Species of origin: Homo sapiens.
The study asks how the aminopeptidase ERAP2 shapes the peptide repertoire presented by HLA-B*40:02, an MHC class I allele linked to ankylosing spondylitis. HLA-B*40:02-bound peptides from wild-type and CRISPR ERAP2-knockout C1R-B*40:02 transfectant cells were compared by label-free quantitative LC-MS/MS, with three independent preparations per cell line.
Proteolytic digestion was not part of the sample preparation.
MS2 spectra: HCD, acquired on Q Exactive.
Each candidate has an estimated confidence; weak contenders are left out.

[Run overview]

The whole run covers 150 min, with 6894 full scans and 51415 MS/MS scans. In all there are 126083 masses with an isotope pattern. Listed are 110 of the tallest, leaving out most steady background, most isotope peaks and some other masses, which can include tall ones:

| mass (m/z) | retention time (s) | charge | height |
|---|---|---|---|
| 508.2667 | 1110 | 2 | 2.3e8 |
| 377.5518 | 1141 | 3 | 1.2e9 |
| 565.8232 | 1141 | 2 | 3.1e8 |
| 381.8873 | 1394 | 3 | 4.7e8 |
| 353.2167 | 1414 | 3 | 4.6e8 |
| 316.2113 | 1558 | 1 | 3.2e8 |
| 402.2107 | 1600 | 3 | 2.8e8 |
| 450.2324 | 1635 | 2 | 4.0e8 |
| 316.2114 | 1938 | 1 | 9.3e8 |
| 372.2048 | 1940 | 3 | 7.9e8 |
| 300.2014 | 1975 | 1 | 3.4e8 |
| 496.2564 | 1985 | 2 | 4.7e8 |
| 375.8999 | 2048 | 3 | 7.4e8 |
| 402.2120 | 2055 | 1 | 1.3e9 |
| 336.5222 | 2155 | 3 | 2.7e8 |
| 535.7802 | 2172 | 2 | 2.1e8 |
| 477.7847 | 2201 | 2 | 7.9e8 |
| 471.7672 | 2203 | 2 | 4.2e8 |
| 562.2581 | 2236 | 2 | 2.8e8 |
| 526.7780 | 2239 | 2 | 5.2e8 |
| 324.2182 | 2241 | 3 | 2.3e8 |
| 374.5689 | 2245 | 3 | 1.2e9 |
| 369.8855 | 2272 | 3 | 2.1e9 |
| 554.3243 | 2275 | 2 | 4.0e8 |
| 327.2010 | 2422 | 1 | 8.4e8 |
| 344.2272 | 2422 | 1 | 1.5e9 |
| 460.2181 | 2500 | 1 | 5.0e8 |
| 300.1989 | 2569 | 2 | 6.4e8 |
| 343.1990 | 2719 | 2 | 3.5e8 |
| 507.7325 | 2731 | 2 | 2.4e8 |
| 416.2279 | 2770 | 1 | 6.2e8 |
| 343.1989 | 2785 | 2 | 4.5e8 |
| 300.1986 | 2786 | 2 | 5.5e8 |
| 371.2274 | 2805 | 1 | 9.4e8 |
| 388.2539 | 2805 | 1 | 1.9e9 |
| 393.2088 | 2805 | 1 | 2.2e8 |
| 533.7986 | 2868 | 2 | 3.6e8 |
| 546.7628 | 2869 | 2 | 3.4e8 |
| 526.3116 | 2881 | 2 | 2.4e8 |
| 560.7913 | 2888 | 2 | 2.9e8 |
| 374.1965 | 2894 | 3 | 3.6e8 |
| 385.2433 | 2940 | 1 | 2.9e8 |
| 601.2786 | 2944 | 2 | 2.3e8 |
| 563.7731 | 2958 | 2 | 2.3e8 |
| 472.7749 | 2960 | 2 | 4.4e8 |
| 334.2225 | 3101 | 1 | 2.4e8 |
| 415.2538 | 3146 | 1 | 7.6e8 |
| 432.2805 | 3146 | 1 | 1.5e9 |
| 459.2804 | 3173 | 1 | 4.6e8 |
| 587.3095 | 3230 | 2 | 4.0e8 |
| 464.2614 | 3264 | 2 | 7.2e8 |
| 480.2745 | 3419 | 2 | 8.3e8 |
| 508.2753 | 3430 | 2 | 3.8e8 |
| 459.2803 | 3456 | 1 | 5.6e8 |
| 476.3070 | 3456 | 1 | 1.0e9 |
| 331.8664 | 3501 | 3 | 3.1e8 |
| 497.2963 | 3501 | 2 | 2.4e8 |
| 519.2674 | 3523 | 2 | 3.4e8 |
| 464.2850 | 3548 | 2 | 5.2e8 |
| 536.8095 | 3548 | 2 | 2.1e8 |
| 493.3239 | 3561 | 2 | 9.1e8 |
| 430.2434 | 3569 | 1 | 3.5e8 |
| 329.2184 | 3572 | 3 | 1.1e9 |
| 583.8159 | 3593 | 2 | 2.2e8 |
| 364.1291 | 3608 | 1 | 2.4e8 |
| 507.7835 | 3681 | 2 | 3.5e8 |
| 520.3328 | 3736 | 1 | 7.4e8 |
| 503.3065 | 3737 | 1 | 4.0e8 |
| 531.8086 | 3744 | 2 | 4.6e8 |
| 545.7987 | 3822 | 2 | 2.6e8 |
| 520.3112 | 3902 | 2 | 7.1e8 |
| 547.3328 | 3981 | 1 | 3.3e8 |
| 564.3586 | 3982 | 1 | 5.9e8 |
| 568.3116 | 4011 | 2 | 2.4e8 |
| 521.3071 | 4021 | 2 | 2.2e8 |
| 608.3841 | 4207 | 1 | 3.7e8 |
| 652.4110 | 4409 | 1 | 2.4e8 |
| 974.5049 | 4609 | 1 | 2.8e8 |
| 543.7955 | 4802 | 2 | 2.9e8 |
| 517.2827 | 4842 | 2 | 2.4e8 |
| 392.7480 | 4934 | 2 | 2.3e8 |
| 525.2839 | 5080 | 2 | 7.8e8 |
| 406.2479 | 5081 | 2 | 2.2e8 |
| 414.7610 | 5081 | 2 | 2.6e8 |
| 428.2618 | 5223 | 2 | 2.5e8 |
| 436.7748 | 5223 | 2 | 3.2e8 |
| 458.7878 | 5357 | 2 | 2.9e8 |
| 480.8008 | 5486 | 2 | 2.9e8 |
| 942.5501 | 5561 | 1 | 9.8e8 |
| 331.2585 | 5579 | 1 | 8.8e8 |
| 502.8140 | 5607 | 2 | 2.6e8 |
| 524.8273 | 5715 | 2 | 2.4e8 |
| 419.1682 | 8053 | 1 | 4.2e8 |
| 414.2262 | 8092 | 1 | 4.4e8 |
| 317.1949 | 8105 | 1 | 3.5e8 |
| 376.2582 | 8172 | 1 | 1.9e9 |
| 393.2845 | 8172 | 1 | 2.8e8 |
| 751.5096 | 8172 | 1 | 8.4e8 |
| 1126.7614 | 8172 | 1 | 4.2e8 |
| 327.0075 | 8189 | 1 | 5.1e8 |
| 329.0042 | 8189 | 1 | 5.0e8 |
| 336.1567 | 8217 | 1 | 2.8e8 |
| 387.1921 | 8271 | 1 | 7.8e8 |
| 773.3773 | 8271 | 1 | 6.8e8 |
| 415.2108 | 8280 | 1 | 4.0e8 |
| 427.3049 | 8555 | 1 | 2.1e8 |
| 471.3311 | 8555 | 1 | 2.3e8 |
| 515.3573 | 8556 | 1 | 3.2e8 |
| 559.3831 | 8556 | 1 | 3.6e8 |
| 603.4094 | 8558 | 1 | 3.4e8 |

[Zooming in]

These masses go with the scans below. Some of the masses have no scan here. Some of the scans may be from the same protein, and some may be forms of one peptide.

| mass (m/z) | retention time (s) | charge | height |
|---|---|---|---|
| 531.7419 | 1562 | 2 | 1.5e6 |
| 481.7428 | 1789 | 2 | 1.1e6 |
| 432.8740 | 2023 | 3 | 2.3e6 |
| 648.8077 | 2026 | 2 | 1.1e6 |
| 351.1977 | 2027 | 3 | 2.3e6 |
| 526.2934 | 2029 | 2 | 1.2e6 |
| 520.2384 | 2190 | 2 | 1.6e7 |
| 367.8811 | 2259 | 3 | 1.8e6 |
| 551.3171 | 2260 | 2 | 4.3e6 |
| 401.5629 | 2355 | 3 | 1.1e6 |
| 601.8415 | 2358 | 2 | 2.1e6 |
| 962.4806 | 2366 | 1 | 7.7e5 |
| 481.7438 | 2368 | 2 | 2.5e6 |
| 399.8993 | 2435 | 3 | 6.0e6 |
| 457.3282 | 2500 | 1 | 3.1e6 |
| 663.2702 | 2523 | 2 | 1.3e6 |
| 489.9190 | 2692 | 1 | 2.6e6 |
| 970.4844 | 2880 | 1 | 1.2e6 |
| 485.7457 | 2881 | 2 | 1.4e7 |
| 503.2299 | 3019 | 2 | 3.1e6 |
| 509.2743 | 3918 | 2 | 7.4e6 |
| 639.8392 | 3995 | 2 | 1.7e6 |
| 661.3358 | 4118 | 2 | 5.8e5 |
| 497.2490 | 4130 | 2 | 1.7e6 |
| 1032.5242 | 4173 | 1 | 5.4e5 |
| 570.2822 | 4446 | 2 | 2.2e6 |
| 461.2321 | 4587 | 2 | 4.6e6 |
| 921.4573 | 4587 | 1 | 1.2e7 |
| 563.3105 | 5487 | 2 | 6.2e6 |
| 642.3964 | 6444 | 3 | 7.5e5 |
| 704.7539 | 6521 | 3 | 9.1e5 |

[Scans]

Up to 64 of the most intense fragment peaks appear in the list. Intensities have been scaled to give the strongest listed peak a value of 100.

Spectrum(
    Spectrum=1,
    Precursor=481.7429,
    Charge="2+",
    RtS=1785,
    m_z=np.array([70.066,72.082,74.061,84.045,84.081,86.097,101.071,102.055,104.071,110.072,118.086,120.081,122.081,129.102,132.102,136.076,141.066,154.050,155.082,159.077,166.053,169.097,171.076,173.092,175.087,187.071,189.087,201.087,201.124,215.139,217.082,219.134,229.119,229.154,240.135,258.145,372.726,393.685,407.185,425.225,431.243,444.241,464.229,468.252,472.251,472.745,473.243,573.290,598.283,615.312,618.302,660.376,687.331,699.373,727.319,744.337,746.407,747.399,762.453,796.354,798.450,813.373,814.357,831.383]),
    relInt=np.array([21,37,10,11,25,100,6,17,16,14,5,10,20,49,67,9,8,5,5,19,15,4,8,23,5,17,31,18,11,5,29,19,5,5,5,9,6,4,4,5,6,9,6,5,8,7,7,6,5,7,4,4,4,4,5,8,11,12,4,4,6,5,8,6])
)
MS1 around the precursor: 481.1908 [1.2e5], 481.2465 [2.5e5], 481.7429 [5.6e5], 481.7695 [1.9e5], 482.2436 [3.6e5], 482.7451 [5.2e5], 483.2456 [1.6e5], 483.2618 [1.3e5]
What each peak is:
y1+ +L 132.102
y2+ +S 219.134
y6+ 618.302
y7+ +K 746.407
b2+ +SE 217.082
b4+ +KV 444.241
b5+ +E 573.290
b6+ +N 687.331
b8+ +GS 831.383
y2-H2O+ 201.124
y3-H2O+ 258.145
b7-NH3+ 727.319
b8-H2O+ 813.373
b8-NH3+ 814.357
b8-H2O++ 407.185
a2+ 189.087
int. VE 229.119
imm(V) 72.082
imm(E-H2O) 84.045
imm(K-NH3) 84.081
imm(L/I) 86.097
imm(E) 102.055
First choice: SEKVENGSL
Confidence: near certain, 99%

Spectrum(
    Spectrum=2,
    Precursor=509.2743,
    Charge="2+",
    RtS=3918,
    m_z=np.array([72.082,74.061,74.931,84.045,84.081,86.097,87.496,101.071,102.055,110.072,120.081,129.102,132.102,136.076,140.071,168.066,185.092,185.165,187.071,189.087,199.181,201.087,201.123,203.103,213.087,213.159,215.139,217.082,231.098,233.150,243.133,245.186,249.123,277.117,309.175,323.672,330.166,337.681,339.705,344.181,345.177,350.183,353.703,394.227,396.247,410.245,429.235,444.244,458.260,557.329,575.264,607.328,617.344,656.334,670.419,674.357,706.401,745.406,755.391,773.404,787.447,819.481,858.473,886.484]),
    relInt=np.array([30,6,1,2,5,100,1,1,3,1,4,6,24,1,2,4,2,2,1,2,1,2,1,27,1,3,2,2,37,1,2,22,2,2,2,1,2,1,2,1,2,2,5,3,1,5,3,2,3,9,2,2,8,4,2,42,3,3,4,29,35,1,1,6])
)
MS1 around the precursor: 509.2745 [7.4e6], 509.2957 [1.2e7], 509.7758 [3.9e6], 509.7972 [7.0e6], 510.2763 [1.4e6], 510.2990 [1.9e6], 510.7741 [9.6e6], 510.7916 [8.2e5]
What each peak is:
y1+ +L 132.102
y2+ +T 233.150
y5+ +PRM 617.344
y5++ 309.175
y6+ +G 674.357
y6++ 337.681
y7+ +I 787.447
y7++ 394.227
b2+ +TE 231.098
b3+ +I 344.181
y2-H2O+ 215.139
b2-H2O+ 213.087
a1+ 74.061
a2+ 203.103
int. EI 243.133
imm(E-H2O) 84.045
imm(L/I) 86.097
imm(E) 102.055
First choice: TEIGPRMTL
Confidence: near certain, 99%

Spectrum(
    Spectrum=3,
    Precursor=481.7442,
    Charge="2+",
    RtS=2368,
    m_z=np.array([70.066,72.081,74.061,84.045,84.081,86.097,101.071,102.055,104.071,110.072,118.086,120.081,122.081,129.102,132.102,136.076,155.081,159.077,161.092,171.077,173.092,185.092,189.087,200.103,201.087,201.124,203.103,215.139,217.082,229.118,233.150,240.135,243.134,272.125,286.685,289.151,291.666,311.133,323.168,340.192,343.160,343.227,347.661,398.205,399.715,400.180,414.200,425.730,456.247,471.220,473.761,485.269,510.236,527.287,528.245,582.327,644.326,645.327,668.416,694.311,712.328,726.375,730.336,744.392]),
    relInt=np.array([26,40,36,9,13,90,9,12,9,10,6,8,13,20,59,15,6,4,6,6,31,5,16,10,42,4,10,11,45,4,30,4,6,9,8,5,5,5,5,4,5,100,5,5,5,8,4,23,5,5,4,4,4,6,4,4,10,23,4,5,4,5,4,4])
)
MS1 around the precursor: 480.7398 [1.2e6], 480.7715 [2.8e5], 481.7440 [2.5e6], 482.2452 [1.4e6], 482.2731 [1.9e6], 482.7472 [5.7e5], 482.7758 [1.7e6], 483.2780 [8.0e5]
What each peak is:
y1+ +L 132.102
y2+ +T 233.150
b2+ +AE 201.087
b3+ +A 272.125
b4+ +Q 400.180
b5+ +A 471.220
b6+ +G 528.245
b8+ +TT 730.336
y2-H2O+ 215.139
y8-H2O+ 744.392
b6-H2O+ 510.236
b8-H2O+ 712.328
a2+ 173.092
imm(T) 74.061
imm(E-H2O) 84.045
imm(L/I) 86.097
imm(Q) 101.071
imm(E) 102.055
First choice: AEAQAGTTTL
Confidence: near certain, 99%

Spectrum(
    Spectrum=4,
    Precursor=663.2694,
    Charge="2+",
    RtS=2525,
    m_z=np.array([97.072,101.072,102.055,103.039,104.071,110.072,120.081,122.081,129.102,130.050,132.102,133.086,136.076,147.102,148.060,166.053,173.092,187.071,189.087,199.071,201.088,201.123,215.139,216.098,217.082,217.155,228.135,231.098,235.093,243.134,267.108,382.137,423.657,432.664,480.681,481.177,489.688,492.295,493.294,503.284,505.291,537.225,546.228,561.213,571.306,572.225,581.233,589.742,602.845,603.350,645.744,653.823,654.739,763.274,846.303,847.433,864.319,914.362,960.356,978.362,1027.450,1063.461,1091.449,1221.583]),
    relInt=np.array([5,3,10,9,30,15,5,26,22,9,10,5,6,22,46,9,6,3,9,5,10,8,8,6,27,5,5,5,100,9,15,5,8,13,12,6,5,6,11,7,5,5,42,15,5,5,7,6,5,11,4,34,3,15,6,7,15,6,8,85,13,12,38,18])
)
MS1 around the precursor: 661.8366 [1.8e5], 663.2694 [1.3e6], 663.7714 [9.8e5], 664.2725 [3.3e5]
What each peak is:
y1+ +E 148.060
y2+ +S 235.093
b2+ +HE 267.108
b4+ +FM(+15.99) 561.213
b6+ +SD 763.274
b6++ 382.137
b7+ +T 864.319
b7++ 432.664
b8+ +N 978.362
b8++ 489.688
b9+ +L 1091.449
b9++ 546.228
b10++ +S 589.742
y1-H2O+ 130.050
y2-H2O+ 217.082
b7-H2O+ 846.303
b7-H2O++ 423.657
b8-CH4SO+ 914.362
b8-H2O+ 960.356
b8-H2O++ 480.681
b8-NH3++ 481.177
b9-CH4SO+ 1027.450
b9-H2O++ 537.225
b10-NH3++ 581.233
int. LS 201.123
int. TN 216.098
int. NL 228.135
imm(E) 102.055
imm(H) 110.072
imm(F) 120.081
First choice: HEFM(+15.99)SDTNLSE
Confidence: near certain, 99%

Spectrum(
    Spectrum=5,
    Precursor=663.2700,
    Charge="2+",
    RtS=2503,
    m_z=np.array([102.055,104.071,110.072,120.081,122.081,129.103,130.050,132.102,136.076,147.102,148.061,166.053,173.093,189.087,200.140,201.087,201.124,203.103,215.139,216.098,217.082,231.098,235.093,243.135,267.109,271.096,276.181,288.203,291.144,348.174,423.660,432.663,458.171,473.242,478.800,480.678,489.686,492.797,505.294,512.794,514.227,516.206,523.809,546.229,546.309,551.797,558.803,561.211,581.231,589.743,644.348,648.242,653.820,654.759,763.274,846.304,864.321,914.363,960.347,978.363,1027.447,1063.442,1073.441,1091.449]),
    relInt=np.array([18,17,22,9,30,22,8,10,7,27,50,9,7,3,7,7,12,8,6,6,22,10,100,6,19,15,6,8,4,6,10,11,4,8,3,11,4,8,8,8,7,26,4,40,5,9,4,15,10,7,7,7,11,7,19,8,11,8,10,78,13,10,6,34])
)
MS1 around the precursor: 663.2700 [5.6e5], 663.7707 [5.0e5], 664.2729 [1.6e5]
Same precursor as scan 4 and at about the same time. The peaks in common include scan 4's b7++, b8+, b8++, b9+, b9++, b10++, y1+ and y2+.
What each peak is:
y1+ +E 148.061
y2+ +S 235.093
y3+ +L 348.174
b2+ +HE 267.109
b4+ +FM(+15.99) 561.211
b5+ +S 648.242
b6+ +D 763.274
b7+ +T 864.321
b7++ 432.663
b8+ +N 978.363
b8++ 489.686
b9+ +L 1091.449
b9++ 546.229
b10++ +S 589.743
y1-H2O+ 130.050
y2-H2O+ 217.082
b7-H2O+ 846.304
b7-H2O++ 423.660
b8-CH4SO+ 914.363
b8-H2O+ 960.347
b8-H2O++ 480.678
b9-CH4SO+ 1027.447
b9-H2O+ 1073.441
b10-NH3++ 581.231
p-NH3++ 654.759
int. LS 201.124
int. TN 216.098
imm(E) 102.055
imm(H) 110.072
imm(F) 120.081
First choice: HEFM(+15.99)SDTNLSE
Confidence: near certain, 99%

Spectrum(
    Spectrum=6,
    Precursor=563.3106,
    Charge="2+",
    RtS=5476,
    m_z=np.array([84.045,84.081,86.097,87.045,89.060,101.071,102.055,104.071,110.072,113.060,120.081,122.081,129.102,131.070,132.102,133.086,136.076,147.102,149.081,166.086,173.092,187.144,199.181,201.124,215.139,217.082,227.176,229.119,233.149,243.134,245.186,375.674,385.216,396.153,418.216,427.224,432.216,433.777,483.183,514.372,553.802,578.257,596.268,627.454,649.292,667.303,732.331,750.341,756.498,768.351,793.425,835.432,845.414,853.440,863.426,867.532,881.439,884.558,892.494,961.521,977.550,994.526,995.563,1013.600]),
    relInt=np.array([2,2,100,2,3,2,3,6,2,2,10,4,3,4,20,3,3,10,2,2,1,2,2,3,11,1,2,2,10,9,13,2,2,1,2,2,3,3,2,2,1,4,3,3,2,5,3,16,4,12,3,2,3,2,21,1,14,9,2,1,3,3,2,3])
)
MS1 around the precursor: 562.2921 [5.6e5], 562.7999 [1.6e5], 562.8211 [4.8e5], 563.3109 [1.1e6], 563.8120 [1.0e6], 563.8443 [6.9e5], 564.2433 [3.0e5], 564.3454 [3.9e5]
What each peak is:
y1+ +L 132.102
y2+ +L 245.186
y8+ 867.532
b3+ +EEH 396.153
b4+ +S 483.183
b5+ +I 596.268
b6+ +A 667.303
b7+ +T 768.351
b8+ +L 881.439
b9+ +L 994.526
y2-H2O+ 227.176
b5-H2O+ 578.257
b6-H2O+ 649.292
b7-H2O+ 750.341
b7-H2O++ 375.674
b8-H2O+ 863.426
b8-H2O++ 432.216
a1+ 102.055
a8+ 853.440
int. AT 173.092
int. TL-CO 187.144
int. SI 201.124
int. TL 215.139
imm(E-H2O) 84.045
imm(L/I) 86.097
imm(H) 110.072
First choice: EEHSIATLLL
Confidence: near certain, 99%
Looks chimeric with: IEQEIRILL [z=2] - b2+ 243.134, y4+ 514.372, y5+ 627.454, y6+ 756.498, y7+ 884.558, y8+ 1013.600

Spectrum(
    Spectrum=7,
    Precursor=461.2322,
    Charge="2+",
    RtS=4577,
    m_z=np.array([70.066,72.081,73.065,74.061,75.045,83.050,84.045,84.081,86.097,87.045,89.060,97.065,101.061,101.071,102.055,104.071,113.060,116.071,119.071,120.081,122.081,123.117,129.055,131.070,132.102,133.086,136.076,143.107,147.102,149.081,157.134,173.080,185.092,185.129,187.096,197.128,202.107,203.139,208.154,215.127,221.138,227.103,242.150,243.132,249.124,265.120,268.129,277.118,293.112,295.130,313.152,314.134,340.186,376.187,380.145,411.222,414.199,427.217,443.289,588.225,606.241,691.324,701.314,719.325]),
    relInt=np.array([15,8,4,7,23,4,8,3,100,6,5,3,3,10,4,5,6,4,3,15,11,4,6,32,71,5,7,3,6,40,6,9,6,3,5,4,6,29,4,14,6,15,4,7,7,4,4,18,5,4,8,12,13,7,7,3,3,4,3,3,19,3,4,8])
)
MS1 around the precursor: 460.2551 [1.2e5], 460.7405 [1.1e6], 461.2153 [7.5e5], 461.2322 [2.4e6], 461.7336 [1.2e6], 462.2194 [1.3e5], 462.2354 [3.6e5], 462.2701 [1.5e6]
What each peak is:
y1+ +L 132.102
y2+ +A 203.139
b2+ +YE 293.112
b3+ +S 380.145
b5+ +PE 606.241
b6+ +I 719.325
y2-H2O+ 185.129
b5-H2O+ 588.225
b6-H2O+ 701.314
a2+ 265.120
int. ESP 314.134
int. PEI 340.186
int. PEIA 411.222
int. SPEI 427.217
imm(P) 70.066
imm(E-H2O) 84.045
imm(L/I) 86.097
imm(E) 102.055
imm(Y) 136.076
First choice: YESPEIAL
Confidence: near certain, 98%

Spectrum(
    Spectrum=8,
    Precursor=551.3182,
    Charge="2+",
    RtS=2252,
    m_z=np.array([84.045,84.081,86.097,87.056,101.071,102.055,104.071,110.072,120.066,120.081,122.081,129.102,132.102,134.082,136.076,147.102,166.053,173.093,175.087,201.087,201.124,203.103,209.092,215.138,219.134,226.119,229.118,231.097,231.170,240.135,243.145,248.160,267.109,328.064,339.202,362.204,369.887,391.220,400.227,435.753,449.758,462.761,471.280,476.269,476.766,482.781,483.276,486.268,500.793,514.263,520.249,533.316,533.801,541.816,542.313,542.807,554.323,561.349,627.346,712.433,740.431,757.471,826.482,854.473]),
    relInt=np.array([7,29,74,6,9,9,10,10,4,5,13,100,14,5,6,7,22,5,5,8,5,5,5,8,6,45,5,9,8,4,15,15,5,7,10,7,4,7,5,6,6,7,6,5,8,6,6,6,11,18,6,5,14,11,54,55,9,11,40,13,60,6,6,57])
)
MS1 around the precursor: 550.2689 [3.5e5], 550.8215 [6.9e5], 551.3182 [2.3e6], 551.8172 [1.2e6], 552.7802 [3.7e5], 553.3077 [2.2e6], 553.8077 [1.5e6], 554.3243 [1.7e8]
What each peak is:
y1+ +T 120.066
y2+ +K 248.160
y3+ +N 362.204
b4+ 514.263
b5+ +I 627.346
b6+ +L 740.431
b7+ +N 854.473
y1-H2O+ 102.055
b8-H2O++ 482.781
b8-NH3++ 483.276
a4+ 486.268
a6+ 712.433
a7+ 826.482
p-H2O++ 542.313
p-NH3++ 542.807
int. EV-CO 201.124
int. EV 229.118
int. NK 243.145
imm(E-H2O) 84.045
imm(K-NH3) 84.081
imm(L/I) 86.097
imm(N) 87.056
First choice: REVEILNKT
Confidence: near certain, 99%

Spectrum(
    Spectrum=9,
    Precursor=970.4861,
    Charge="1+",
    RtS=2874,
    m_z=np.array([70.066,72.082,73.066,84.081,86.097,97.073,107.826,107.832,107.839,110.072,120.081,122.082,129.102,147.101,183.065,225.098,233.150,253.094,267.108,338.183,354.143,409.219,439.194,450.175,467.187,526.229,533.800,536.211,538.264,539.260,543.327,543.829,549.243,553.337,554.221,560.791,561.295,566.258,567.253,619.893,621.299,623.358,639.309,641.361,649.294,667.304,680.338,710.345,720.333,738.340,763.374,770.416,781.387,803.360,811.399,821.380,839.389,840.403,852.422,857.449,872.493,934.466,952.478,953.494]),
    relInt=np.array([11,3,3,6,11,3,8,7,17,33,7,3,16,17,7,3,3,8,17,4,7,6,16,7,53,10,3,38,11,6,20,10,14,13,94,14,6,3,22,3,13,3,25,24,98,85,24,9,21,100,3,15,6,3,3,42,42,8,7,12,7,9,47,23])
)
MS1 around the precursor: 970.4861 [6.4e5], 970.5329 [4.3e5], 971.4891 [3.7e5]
What each peak is:
y2+ +TL 233.150
y6+ 641.361
b4+ 467.187
b5+ +S 554.221
b6+ +I 667.304
b7+ +A 738.340
b8+ +T 839.389
b5-H2O+ 536.211
b6-H2O+ 649.294
b7-H2O+ 720.333
b8-H2O+ 821.380
a4+ 439.194
a5+ 526.229
a6+ 639.309
a7+ 710.345
a8+ 811.399
p-H2O+ 952.478
int. HS 225.098
int. EH 267.108
int. HSI 338.183
int. EHS 354.143
int. HSIA 409.219
imm(L/I) 86.097
imm(H) 110.072
First choice: AEEHSIATL
Confidence: near certain, 99%

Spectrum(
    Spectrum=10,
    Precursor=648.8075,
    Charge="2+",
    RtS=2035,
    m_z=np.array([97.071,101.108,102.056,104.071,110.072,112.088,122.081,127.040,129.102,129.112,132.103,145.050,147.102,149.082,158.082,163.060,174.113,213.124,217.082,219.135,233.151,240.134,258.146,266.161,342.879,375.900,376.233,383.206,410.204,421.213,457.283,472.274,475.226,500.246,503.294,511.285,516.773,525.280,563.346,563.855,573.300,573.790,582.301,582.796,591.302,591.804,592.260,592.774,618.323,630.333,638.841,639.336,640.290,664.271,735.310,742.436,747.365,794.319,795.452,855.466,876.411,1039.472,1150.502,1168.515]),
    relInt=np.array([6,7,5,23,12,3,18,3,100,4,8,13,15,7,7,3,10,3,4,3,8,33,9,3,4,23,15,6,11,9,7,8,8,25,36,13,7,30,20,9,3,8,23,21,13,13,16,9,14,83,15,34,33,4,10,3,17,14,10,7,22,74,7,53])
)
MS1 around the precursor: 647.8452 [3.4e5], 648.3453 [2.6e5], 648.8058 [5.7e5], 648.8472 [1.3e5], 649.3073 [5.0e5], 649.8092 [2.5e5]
What each peak is:
y1+ +I 132.103
y2+ +S 219.135
y5+ +GAR 503.294
y6+ +D 618.323
y7+ +E 747.365
y8+ +E 876.411
y9+ +Y 1039.472
y10+ +E 1168.515
b2+ +KE 258.146
b3+ +Y 421.213
b6+ +EED 794.319
y10-H2O+ 1150.502
b2-H2O+ 240.134
a1+ 101.108
p-NH3++ 640.290
imm(E) 102.056
imm(R-NH3) 112.088
First choice: KEYEEDGARSI
Confidence: very likely, 90%
Not ruled out: KEYEEDGSRAI (long shot, 10%)
Another sequence also explains some of the peaks.

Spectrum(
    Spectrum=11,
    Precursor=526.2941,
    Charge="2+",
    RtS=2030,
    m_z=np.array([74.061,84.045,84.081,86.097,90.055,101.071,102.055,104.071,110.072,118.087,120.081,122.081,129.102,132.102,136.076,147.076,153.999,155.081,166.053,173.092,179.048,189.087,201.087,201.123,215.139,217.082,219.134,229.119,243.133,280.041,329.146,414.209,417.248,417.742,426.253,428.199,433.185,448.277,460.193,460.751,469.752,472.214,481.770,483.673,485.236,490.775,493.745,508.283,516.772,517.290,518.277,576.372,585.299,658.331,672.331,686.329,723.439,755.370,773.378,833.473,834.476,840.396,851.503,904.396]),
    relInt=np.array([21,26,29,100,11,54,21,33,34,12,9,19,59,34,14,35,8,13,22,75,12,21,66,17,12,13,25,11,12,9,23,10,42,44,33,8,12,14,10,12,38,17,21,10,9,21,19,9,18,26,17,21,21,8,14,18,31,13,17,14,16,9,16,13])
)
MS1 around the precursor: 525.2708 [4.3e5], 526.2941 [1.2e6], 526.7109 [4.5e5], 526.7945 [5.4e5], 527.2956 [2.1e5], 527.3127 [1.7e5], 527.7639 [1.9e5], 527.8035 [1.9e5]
What each peak is:
y1+ +L 132.102
y2+ +S 219.134
y4+ +KT 448.277
y5+ +K 576.372
y6+ +F 723.439
y7+ +Q 851.503
y7++ 426.253
y8++ +E 490.775
b2+ +AE 201.087
b3+ +Q 329.146
b8++ 460.751
y2-H2O+ 201.123
y7-NH3+ 834.476
y7-H2O++ 417.248
y7-NH3++ 417.742
y8-H2O++ 481.770
a2+ 173.092
p-H2O++ 517.290
int. TS 189.087
imm(T) 74.061
imm(E-H2O) 84.045
imm(K-NH3) 84.081
imm(L/I) 86.097
imm(Q) 101.071
imm(E) 102.055
imm(F) 120.081
First choice: AEQFKKTSL
Confidence: near certain, 99%

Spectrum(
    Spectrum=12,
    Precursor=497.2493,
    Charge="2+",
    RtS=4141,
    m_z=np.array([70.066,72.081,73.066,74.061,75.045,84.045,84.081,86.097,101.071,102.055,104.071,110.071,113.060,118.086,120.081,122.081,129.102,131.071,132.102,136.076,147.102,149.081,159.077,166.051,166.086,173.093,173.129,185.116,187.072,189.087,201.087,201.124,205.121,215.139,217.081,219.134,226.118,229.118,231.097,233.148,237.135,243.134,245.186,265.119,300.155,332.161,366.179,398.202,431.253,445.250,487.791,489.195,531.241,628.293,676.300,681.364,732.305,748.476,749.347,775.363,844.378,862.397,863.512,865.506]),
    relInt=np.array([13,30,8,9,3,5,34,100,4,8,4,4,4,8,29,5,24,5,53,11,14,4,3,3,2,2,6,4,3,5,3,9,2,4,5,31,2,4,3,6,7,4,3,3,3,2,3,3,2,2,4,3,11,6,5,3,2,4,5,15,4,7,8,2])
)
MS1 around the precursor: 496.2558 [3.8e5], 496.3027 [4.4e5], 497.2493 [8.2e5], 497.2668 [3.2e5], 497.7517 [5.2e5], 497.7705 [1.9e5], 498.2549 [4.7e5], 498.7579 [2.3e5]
What each peak is:
y1+ +L 132.102
y2+ +S 219.134
b5+ 531.241
b6+ +P 628.293
b7+ +F 775.363
b8+ +S 862.397
y2-H2O+ 201.124
b4-H2O+ 398.202
b8-H2O+ 844.378
int. AS 159.077
int. EA-CO 173.093
int. EA 201.087
int. PFS 332.161
imm(P) 70.066
imm(E-H2O) 84.045
imm(K-NH3) 84.081
imm(L/I) 86.097
imm(E) 102.055
imm(F) 120.081
First choice: KEASDPFSL
Confidence: near certain, 99%

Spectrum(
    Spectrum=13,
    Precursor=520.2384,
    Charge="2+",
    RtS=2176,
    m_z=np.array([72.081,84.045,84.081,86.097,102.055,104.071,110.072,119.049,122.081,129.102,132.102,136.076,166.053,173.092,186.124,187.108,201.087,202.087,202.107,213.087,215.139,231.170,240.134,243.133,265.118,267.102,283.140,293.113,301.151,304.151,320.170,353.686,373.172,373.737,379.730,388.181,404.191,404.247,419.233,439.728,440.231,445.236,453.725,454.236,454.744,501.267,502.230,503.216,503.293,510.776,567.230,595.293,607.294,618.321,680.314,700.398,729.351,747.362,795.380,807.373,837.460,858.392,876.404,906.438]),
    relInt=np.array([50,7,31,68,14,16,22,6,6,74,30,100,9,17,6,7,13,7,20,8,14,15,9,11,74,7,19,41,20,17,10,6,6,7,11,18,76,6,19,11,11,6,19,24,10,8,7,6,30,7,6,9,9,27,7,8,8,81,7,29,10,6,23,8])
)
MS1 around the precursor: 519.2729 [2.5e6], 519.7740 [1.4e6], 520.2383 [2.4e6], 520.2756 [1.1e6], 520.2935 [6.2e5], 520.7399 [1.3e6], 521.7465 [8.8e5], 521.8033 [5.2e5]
Compared with scan 10, this peptide measures about 257.14 Da lighter. Recurring here: scan 10's y1+, y5+, y6+, y7+ and y8+.
What each peak is:
y1+ +I 132.102
y5+ 503.293
y6+ +D 618.321
y7+ +E 747.362
y8+ +E 876.404
b2+ +YE 293.113
y6-NH3++ 301.151
y7-H2O+ 729.351
y8-H2O+ 858.392
a2+ 265.118
imm(E-H2O) 84.045
imm(L/I) 86.097
imm(E) 102.055
imm(Y) 136.076
First choice: YEEDGARSI
Confidence: likely, 70%
Not ruled out: YEEDGSRAI (long shot, 25%)
Another sequence also explains some of the peaks.
Looks chimeric with: AEHRTPDVL [z=2] - b2+ 201.087, y2+ 231.170, b5+ 595.293, y6+ 700.398, b7+ 807.373, y7+ 837.460, b8+ 906.438

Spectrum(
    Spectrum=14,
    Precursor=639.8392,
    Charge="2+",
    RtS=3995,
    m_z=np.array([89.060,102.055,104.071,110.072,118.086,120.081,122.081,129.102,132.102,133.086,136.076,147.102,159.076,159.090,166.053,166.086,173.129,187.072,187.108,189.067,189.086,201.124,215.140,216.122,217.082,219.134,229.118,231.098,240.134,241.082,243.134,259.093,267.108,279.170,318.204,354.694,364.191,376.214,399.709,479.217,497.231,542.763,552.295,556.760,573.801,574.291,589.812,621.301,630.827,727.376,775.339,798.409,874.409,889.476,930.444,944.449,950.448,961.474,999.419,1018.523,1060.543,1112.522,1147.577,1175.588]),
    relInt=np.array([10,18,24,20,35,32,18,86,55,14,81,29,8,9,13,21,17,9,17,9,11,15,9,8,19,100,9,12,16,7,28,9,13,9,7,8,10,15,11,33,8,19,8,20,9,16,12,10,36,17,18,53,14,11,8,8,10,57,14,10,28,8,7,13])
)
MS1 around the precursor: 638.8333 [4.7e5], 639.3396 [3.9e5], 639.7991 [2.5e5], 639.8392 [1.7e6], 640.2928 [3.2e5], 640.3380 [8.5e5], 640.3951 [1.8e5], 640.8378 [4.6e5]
What each peak is:
y1+ +L 132.102
y2+ +S 219.134
y3+ +V 318.204
b6+ 727.376
b6++ 364.191
b7+ +A 798.409
b7++ 399.709
b8+ +Y 961.474
b9+ +V 1060.543
b10+ +S 1147.577
b10++ 574.291
y2-H2O+ 201.124
y8-H2O+ 889.476
b2-H2O+ 240.134
b8-NH3+ 944.449
p-H2O++ 630.827
int. VS 187.108
imm(E) 102.055
imm(Y) 136.076
First choice: KENQNIAYVSL
Confidence: near certain, 99%

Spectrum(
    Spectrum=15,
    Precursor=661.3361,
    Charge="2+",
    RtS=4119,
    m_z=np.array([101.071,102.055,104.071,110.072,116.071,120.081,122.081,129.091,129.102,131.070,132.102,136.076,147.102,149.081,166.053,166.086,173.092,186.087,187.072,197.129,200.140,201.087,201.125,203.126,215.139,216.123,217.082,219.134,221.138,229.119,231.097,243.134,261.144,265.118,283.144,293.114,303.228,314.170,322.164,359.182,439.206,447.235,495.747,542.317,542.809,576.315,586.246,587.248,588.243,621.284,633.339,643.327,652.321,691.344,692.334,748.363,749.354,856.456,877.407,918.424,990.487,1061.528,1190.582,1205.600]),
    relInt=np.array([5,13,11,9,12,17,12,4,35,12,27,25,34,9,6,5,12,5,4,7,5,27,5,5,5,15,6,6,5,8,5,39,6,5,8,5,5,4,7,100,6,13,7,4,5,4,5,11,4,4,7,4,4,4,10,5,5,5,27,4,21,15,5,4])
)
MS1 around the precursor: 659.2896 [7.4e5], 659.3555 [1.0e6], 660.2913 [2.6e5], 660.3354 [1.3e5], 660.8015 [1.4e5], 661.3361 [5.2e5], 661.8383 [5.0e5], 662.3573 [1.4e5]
What each peak is:
y1+ +L 132.102
y2+ +E 261.144
b5+ 621.284
b6+ +A 692.334
b7+ +G 749.354
b8+ +Q 877.407
b8++ 439.206
b9+ +L 990.487
b9++ 495.747
b10+ +A 1061.528
b11+ +E 1190.582
y2-H2O+ 243.134
y3-H2O+ 314.170
p-H2O++ 652.321
imm(Q) 101.071
imm(E) 102.055
imm(Y) 136.076
First choice: KEAEYAGQLAEL
Confidence: near certain, 99%

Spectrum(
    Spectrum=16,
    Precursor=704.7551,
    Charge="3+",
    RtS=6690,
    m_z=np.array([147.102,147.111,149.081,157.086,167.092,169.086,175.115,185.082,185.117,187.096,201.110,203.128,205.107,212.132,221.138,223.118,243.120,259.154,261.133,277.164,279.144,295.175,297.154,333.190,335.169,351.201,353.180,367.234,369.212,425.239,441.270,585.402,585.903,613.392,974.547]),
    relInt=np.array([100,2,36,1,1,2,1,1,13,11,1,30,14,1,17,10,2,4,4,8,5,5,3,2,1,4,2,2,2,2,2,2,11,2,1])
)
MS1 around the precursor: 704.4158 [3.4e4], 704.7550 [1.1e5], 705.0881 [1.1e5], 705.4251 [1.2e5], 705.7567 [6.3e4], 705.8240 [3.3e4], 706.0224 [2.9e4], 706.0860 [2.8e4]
What each peak is: -
First choice: no peptide assigned

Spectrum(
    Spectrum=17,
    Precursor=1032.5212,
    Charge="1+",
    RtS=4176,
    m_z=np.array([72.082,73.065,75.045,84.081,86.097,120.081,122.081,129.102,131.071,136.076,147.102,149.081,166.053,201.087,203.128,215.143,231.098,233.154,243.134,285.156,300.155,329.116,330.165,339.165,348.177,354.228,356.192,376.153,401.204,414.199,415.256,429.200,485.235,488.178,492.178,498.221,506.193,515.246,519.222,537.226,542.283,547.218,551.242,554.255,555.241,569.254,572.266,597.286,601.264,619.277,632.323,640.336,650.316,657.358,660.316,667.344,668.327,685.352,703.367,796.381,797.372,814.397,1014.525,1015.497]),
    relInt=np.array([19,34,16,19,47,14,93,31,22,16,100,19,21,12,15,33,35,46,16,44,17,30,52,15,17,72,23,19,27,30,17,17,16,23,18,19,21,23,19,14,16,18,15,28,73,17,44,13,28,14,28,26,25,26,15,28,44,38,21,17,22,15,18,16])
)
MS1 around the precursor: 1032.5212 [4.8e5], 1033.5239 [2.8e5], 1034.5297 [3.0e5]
What each peak is:
y3+ +ESL 348.177
y6+ +NGI 632.323
y7+ +A 703.367
b2+ +TE 231.098
b3+ +V 330.165
b4+ +A 401.204
b5+ +N 515.246
b6+ +G 572.266
b7+ +I 685.352
b8+ +E 814.397
b5-NH3+ 498.221
b6-H2O+ 554.255
b6-NH3+ 555.241
b7-H2O+ 667.344
b7-NH3+ 668.327
b8-H2O+ 796.381
b8-NH3+ 797.372
a7+ 657.358
p-H2O+ 1014.525
p-NH3+ 1015.497
int. VAN 285.156
int. EVA 300.155
int. ANGI 356.192
int. EVAN 414.199
imm(V) 72.082
imm(L/I) 86.097
First choice: TEVANGIESL
Confidence: near certain, 98%

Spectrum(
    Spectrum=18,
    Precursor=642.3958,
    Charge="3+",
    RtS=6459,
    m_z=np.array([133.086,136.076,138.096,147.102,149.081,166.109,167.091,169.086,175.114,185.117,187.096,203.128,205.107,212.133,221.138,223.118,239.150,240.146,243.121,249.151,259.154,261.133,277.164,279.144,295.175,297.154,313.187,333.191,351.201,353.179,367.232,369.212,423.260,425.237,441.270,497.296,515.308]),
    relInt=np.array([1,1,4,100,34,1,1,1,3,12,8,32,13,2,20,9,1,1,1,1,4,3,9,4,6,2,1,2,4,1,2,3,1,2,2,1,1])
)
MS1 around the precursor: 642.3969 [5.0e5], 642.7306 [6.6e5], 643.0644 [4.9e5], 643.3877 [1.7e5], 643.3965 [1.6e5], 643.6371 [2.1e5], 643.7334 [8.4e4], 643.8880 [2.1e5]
What each peak is: -
First choice: unknown

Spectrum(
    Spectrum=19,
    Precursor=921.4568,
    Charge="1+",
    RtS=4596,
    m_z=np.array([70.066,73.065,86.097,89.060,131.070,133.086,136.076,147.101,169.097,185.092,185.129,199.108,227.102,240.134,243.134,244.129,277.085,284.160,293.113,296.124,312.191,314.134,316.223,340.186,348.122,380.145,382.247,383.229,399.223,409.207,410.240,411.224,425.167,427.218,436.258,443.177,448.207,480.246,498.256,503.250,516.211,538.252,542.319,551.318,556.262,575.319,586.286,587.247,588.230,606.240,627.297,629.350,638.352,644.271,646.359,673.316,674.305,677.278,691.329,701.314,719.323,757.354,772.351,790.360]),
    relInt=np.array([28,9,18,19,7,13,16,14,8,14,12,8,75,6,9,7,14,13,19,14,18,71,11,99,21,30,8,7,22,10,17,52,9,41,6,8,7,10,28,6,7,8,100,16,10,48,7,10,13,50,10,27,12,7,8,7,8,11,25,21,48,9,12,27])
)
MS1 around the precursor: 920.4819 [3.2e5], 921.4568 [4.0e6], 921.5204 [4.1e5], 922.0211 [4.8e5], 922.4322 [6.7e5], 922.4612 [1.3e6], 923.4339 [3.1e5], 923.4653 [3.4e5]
Same neutral mass as scan 7, in a different charge state and at about the same time. The peaks in common include that scan's b2+, b3+, b5+ and b6+.
What each peak is:
y3+ +IAL 316.223
y5+ +PE 542.319
y6+ +S 629.350
b2+ +YE 293.113
b3+ +S 380.145
b5+ +PE 606.240
b6+ +I 719.323
b7+ +A 790.360
y2-H2O+ 185.129
b5-H2O+ 588.230
b6-H2O+ 701.314
b7-H2O+ 772.351
a6+ 691.329
int. ESP-H2O 296.124
int. ESP 314.134
int. PEI 340.186
int. PEIA 411.224
int. SPEI 427.218
int. ESPE 443.177
imm(P) 70.066
imm(L/I) 86.097
imm(Y) 136.076
First choice: YESPEIAL
Confidence: near certain, 99%
Looks chimeric with: M(+15.99)EAPAAGLF [z=1] - b2+ 277.085, b3+ 348.122, b5+ 516.211, y6+ 575.319, b6+ 587.247, b7+ 644.271, y7+ 646.359, b8+ 757.354

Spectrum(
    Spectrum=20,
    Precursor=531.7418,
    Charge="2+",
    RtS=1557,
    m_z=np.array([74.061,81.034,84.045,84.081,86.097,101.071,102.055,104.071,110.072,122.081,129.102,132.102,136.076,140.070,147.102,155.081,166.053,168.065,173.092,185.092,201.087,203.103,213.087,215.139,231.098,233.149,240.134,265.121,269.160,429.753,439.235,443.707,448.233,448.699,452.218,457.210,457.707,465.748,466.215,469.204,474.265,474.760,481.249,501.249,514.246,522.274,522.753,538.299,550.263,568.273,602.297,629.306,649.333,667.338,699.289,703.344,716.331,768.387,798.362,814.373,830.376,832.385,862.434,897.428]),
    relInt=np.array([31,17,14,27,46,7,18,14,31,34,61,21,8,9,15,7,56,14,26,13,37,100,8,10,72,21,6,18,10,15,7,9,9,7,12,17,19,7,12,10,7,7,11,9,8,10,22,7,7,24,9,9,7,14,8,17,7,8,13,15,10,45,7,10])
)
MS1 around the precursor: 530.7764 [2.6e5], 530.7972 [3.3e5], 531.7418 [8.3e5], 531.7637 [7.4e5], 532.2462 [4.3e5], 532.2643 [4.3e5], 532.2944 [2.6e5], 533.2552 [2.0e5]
What each peak is:
y1+ +M(+15.99) 166.053
y2+ +V 265.121
y4+ +HV 501.249
y5+ +T 602.297
y6+ +T 703.344
y7+ +E 832.385
b2+ +TE 231.098
b6+ 699.289
b7+ +V 798.362
b8+ +V 897.428
y5-CH4SO+ 538.299
y7-CH4SO+ 768.387
y7-H2O+ 814.373
b2-H2O+ 213.087
a1+ 74.061
a2+ 203.103
int. ETTH 469.204
imm(E-H2O) 84.045
imm(E) 102.055
imm(H) 110.072
First choice: TEETTHVVM(+15.99)
Confidence: near certain, 99%

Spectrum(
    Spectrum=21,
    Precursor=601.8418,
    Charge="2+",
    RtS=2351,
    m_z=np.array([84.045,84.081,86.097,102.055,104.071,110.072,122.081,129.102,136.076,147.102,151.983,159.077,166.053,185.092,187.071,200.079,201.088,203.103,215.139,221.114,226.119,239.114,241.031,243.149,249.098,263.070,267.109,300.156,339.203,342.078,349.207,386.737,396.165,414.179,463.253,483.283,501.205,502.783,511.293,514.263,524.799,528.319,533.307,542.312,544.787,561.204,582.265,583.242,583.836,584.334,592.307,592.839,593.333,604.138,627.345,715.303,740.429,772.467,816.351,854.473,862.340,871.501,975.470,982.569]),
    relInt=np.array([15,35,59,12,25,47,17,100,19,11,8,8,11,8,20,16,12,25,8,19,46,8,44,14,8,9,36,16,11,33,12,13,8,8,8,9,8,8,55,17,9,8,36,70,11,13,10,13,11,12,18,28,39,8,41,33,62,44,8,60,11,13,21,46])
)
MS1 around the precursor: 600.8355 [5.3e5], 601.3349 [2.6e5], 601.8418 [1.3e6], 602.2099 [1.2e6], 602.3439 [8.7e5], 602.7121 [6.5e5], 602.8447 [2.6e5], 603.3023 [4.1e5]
Compared with scan 8, the neutral mass is about 101.05 Da heavier. Shared peaks include that scan's b4+, b5+, b6+ and b7+. Shifted by that mass: that scan's y1+ to 221.114 (y2+ here), y2+ to 349.207 (y3+ here), y3+ to 463.253 (y4+ here).
What each peak is:
y2+ +TT 221.114
y3+ +K 349.207
y4+ +N 463.253
b4+ 514.263
b5+ +I 627.345
b6+ +L 740.429
b7+ +N 854.473
b8+ +K 982.569
b9++ +T 542.312
y1-H2O+ 102.055
y2-H2O+ 203.103
b9-H2O++ 533.307
p-H2O++ 592.839
p-NH3++ 593.333
imm(E-H2O) 84.045
imm(K-NH3) 84.081
imm(L/I) 86.097
First choice: REVEILNKTT
Confidence: near certain, 99%

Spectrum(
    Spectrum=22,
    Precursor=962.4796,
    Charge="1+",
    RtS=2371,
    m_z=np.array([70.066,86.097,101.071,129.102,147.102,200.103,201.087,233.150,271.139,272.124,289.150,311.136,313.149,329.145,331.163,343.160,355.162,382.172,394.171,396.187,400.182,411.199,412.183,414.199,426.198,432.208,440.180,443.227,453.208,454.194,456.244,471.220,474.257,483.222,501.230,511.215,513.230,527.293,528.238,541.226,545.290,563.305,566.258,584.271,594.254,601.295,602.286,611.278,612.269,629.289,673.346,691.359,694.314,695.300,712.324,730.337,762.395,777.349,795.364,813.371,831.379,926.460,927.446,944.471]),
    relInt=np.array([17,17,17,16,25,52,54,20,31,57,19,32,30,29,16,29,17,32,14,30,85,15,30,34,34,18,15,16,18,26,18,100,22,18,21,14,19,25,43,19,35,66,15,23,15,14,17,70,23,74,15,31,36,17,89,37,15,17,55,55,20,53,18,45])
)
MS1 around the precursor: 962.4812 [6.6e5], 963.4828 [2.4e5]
Same neutral mass as scan 3, in a different charge state and at about the same time. Shared peaks include scan 3's b2+, b3+, b4+, b5+, b6+, b8+ and y2+.
What each peak is:
y2+ +TL 233.150
y6+ 563.305
y7+ +Q 691.359
y8+ +A 762.395
b2+ +AE 201.087
b3+ +A 272.124
b4+ +Q 400.182
b5+ +A 471.220
b6+ +G 528.238
b7+ +T 629.289
b8+ +T 730.337
b9+ +T 831.379
y5-H2O+ 474.257
y6-H2O+ 545.290
y7-H2O+ 673.346
b5-H2O+ 453.208
b5-NH3+ 454.194
b6-NH3+ 511.215
b7-H2O+ 611.278
b7-NH3+ 612.269
b8-H2O+ 712.324
b9-H2O+ 813.371
a5+ 443.227
a7+ 601.295
p-H2O+ 944.471
int. AQ 200.103
int. AQA 271.139
int. EAQ-H2O 311.136
int. EAQ 329.145
int. AGTT 331.163
imm(L/I) 86.097
imm(Q) 101.071
First choice: AEAQAGTTTL
Confidence: near certain, 99%

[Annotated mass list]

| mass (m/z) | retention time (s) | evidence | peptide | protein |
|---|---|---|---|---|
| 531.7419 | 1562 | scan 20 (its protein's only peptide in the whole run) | TEETTHVVM(+15.99) | BRCA1 (rests on one peptide) |
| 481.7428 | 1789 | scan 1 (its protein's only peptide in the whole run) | SEKVENGSL | PTEN (rests on one peptide) |
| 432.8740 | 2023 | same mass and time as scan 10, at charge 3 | KEYEEDGARSI | ACTR1A |
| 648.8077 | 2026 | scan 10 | KEYEEDGARSI | ACTR1A |
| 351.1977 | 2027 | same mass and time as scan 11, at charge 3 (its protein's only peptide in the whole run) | AEQFKKTSL | AKAP8 (rests on one peptide) |
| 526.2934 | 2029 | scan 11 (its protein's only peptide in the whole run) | AEQFKKTSL | AKAP8 (rests on one peptide) |
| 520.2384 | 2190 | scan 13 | YEEDGARSI (uncertain) | ACTR1A, if the peptide is right |
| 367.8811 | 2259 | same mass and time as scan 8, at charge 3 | REVEILNKT | RAPGEF1 |
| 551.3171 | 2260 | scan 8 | REVEILNKT | RAPGEF1 |
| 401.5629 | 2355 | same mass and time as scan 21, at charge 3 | REVEILNKTT | RAPGEF1 |
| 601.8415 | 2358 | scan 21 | REVEILNKTT | RAPGEF1 |
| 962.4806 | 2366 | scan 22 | AEAQAGTTTL | HCFC1 |
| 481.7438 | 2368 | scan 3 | AEAQAGTTTL | HCFC1 |
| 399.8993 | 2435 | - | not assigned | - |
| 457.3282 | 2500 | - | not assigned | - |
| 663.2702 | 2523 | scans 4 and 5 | HEFM(+15.99)SDTNLSE | DOCK2 |
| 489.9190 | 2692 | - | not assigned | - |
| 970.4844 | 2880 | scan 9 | AEEHSIATL | NUDCD1 |
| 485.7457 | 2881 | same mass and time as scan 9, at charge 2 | AEEHSIATL | NUDCD1 |
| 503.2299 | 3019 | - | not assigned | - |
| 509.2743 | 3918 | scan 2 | TEIGPRMTL | PPAN |
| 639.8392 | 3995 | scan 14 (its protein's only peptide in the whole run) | KENQNIAYVSL | WDR76 (rests on one peptide) |
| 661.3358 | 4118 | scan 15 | KEAEYAGQLAEL | SKIL |
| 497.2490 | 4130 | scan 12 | KEASDPFSL | NCAPG2 |
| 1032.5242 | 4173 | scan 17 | TEVANGIESL | HCFC1 |
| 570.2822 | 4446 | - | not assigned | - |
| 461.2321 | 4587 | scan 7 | YESPEIAL | CAB39 |
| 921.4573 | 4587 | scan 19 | YESPEIAL | CAB39 |
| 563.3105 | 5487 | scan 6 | EEHSIATLLL | NUDCD1 |
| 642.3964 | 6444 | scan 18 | not assigned | - |
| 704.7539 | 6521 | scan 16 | not assigned | - |

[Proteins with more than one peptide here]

- Scans 3, 17 and 22: 2 peptides of Host cell factor 1 (HCFC1, P51610). These scans cover residues 1593-1602 and 1782-1791 of its 2035 residues.
- Scans 6 and 9: 2 peptides of NudC domain-containing protein 1 (NUDCD1, Q96RS6). These scans cover residues 175-185 of its 583 residues.
- Scans 8 and 21: 2 peptides of Rap guanine nucleotide exchange factor 1 (RAPGEF1, Q13905). These scans cover residues 239-248 of its 1077 residues.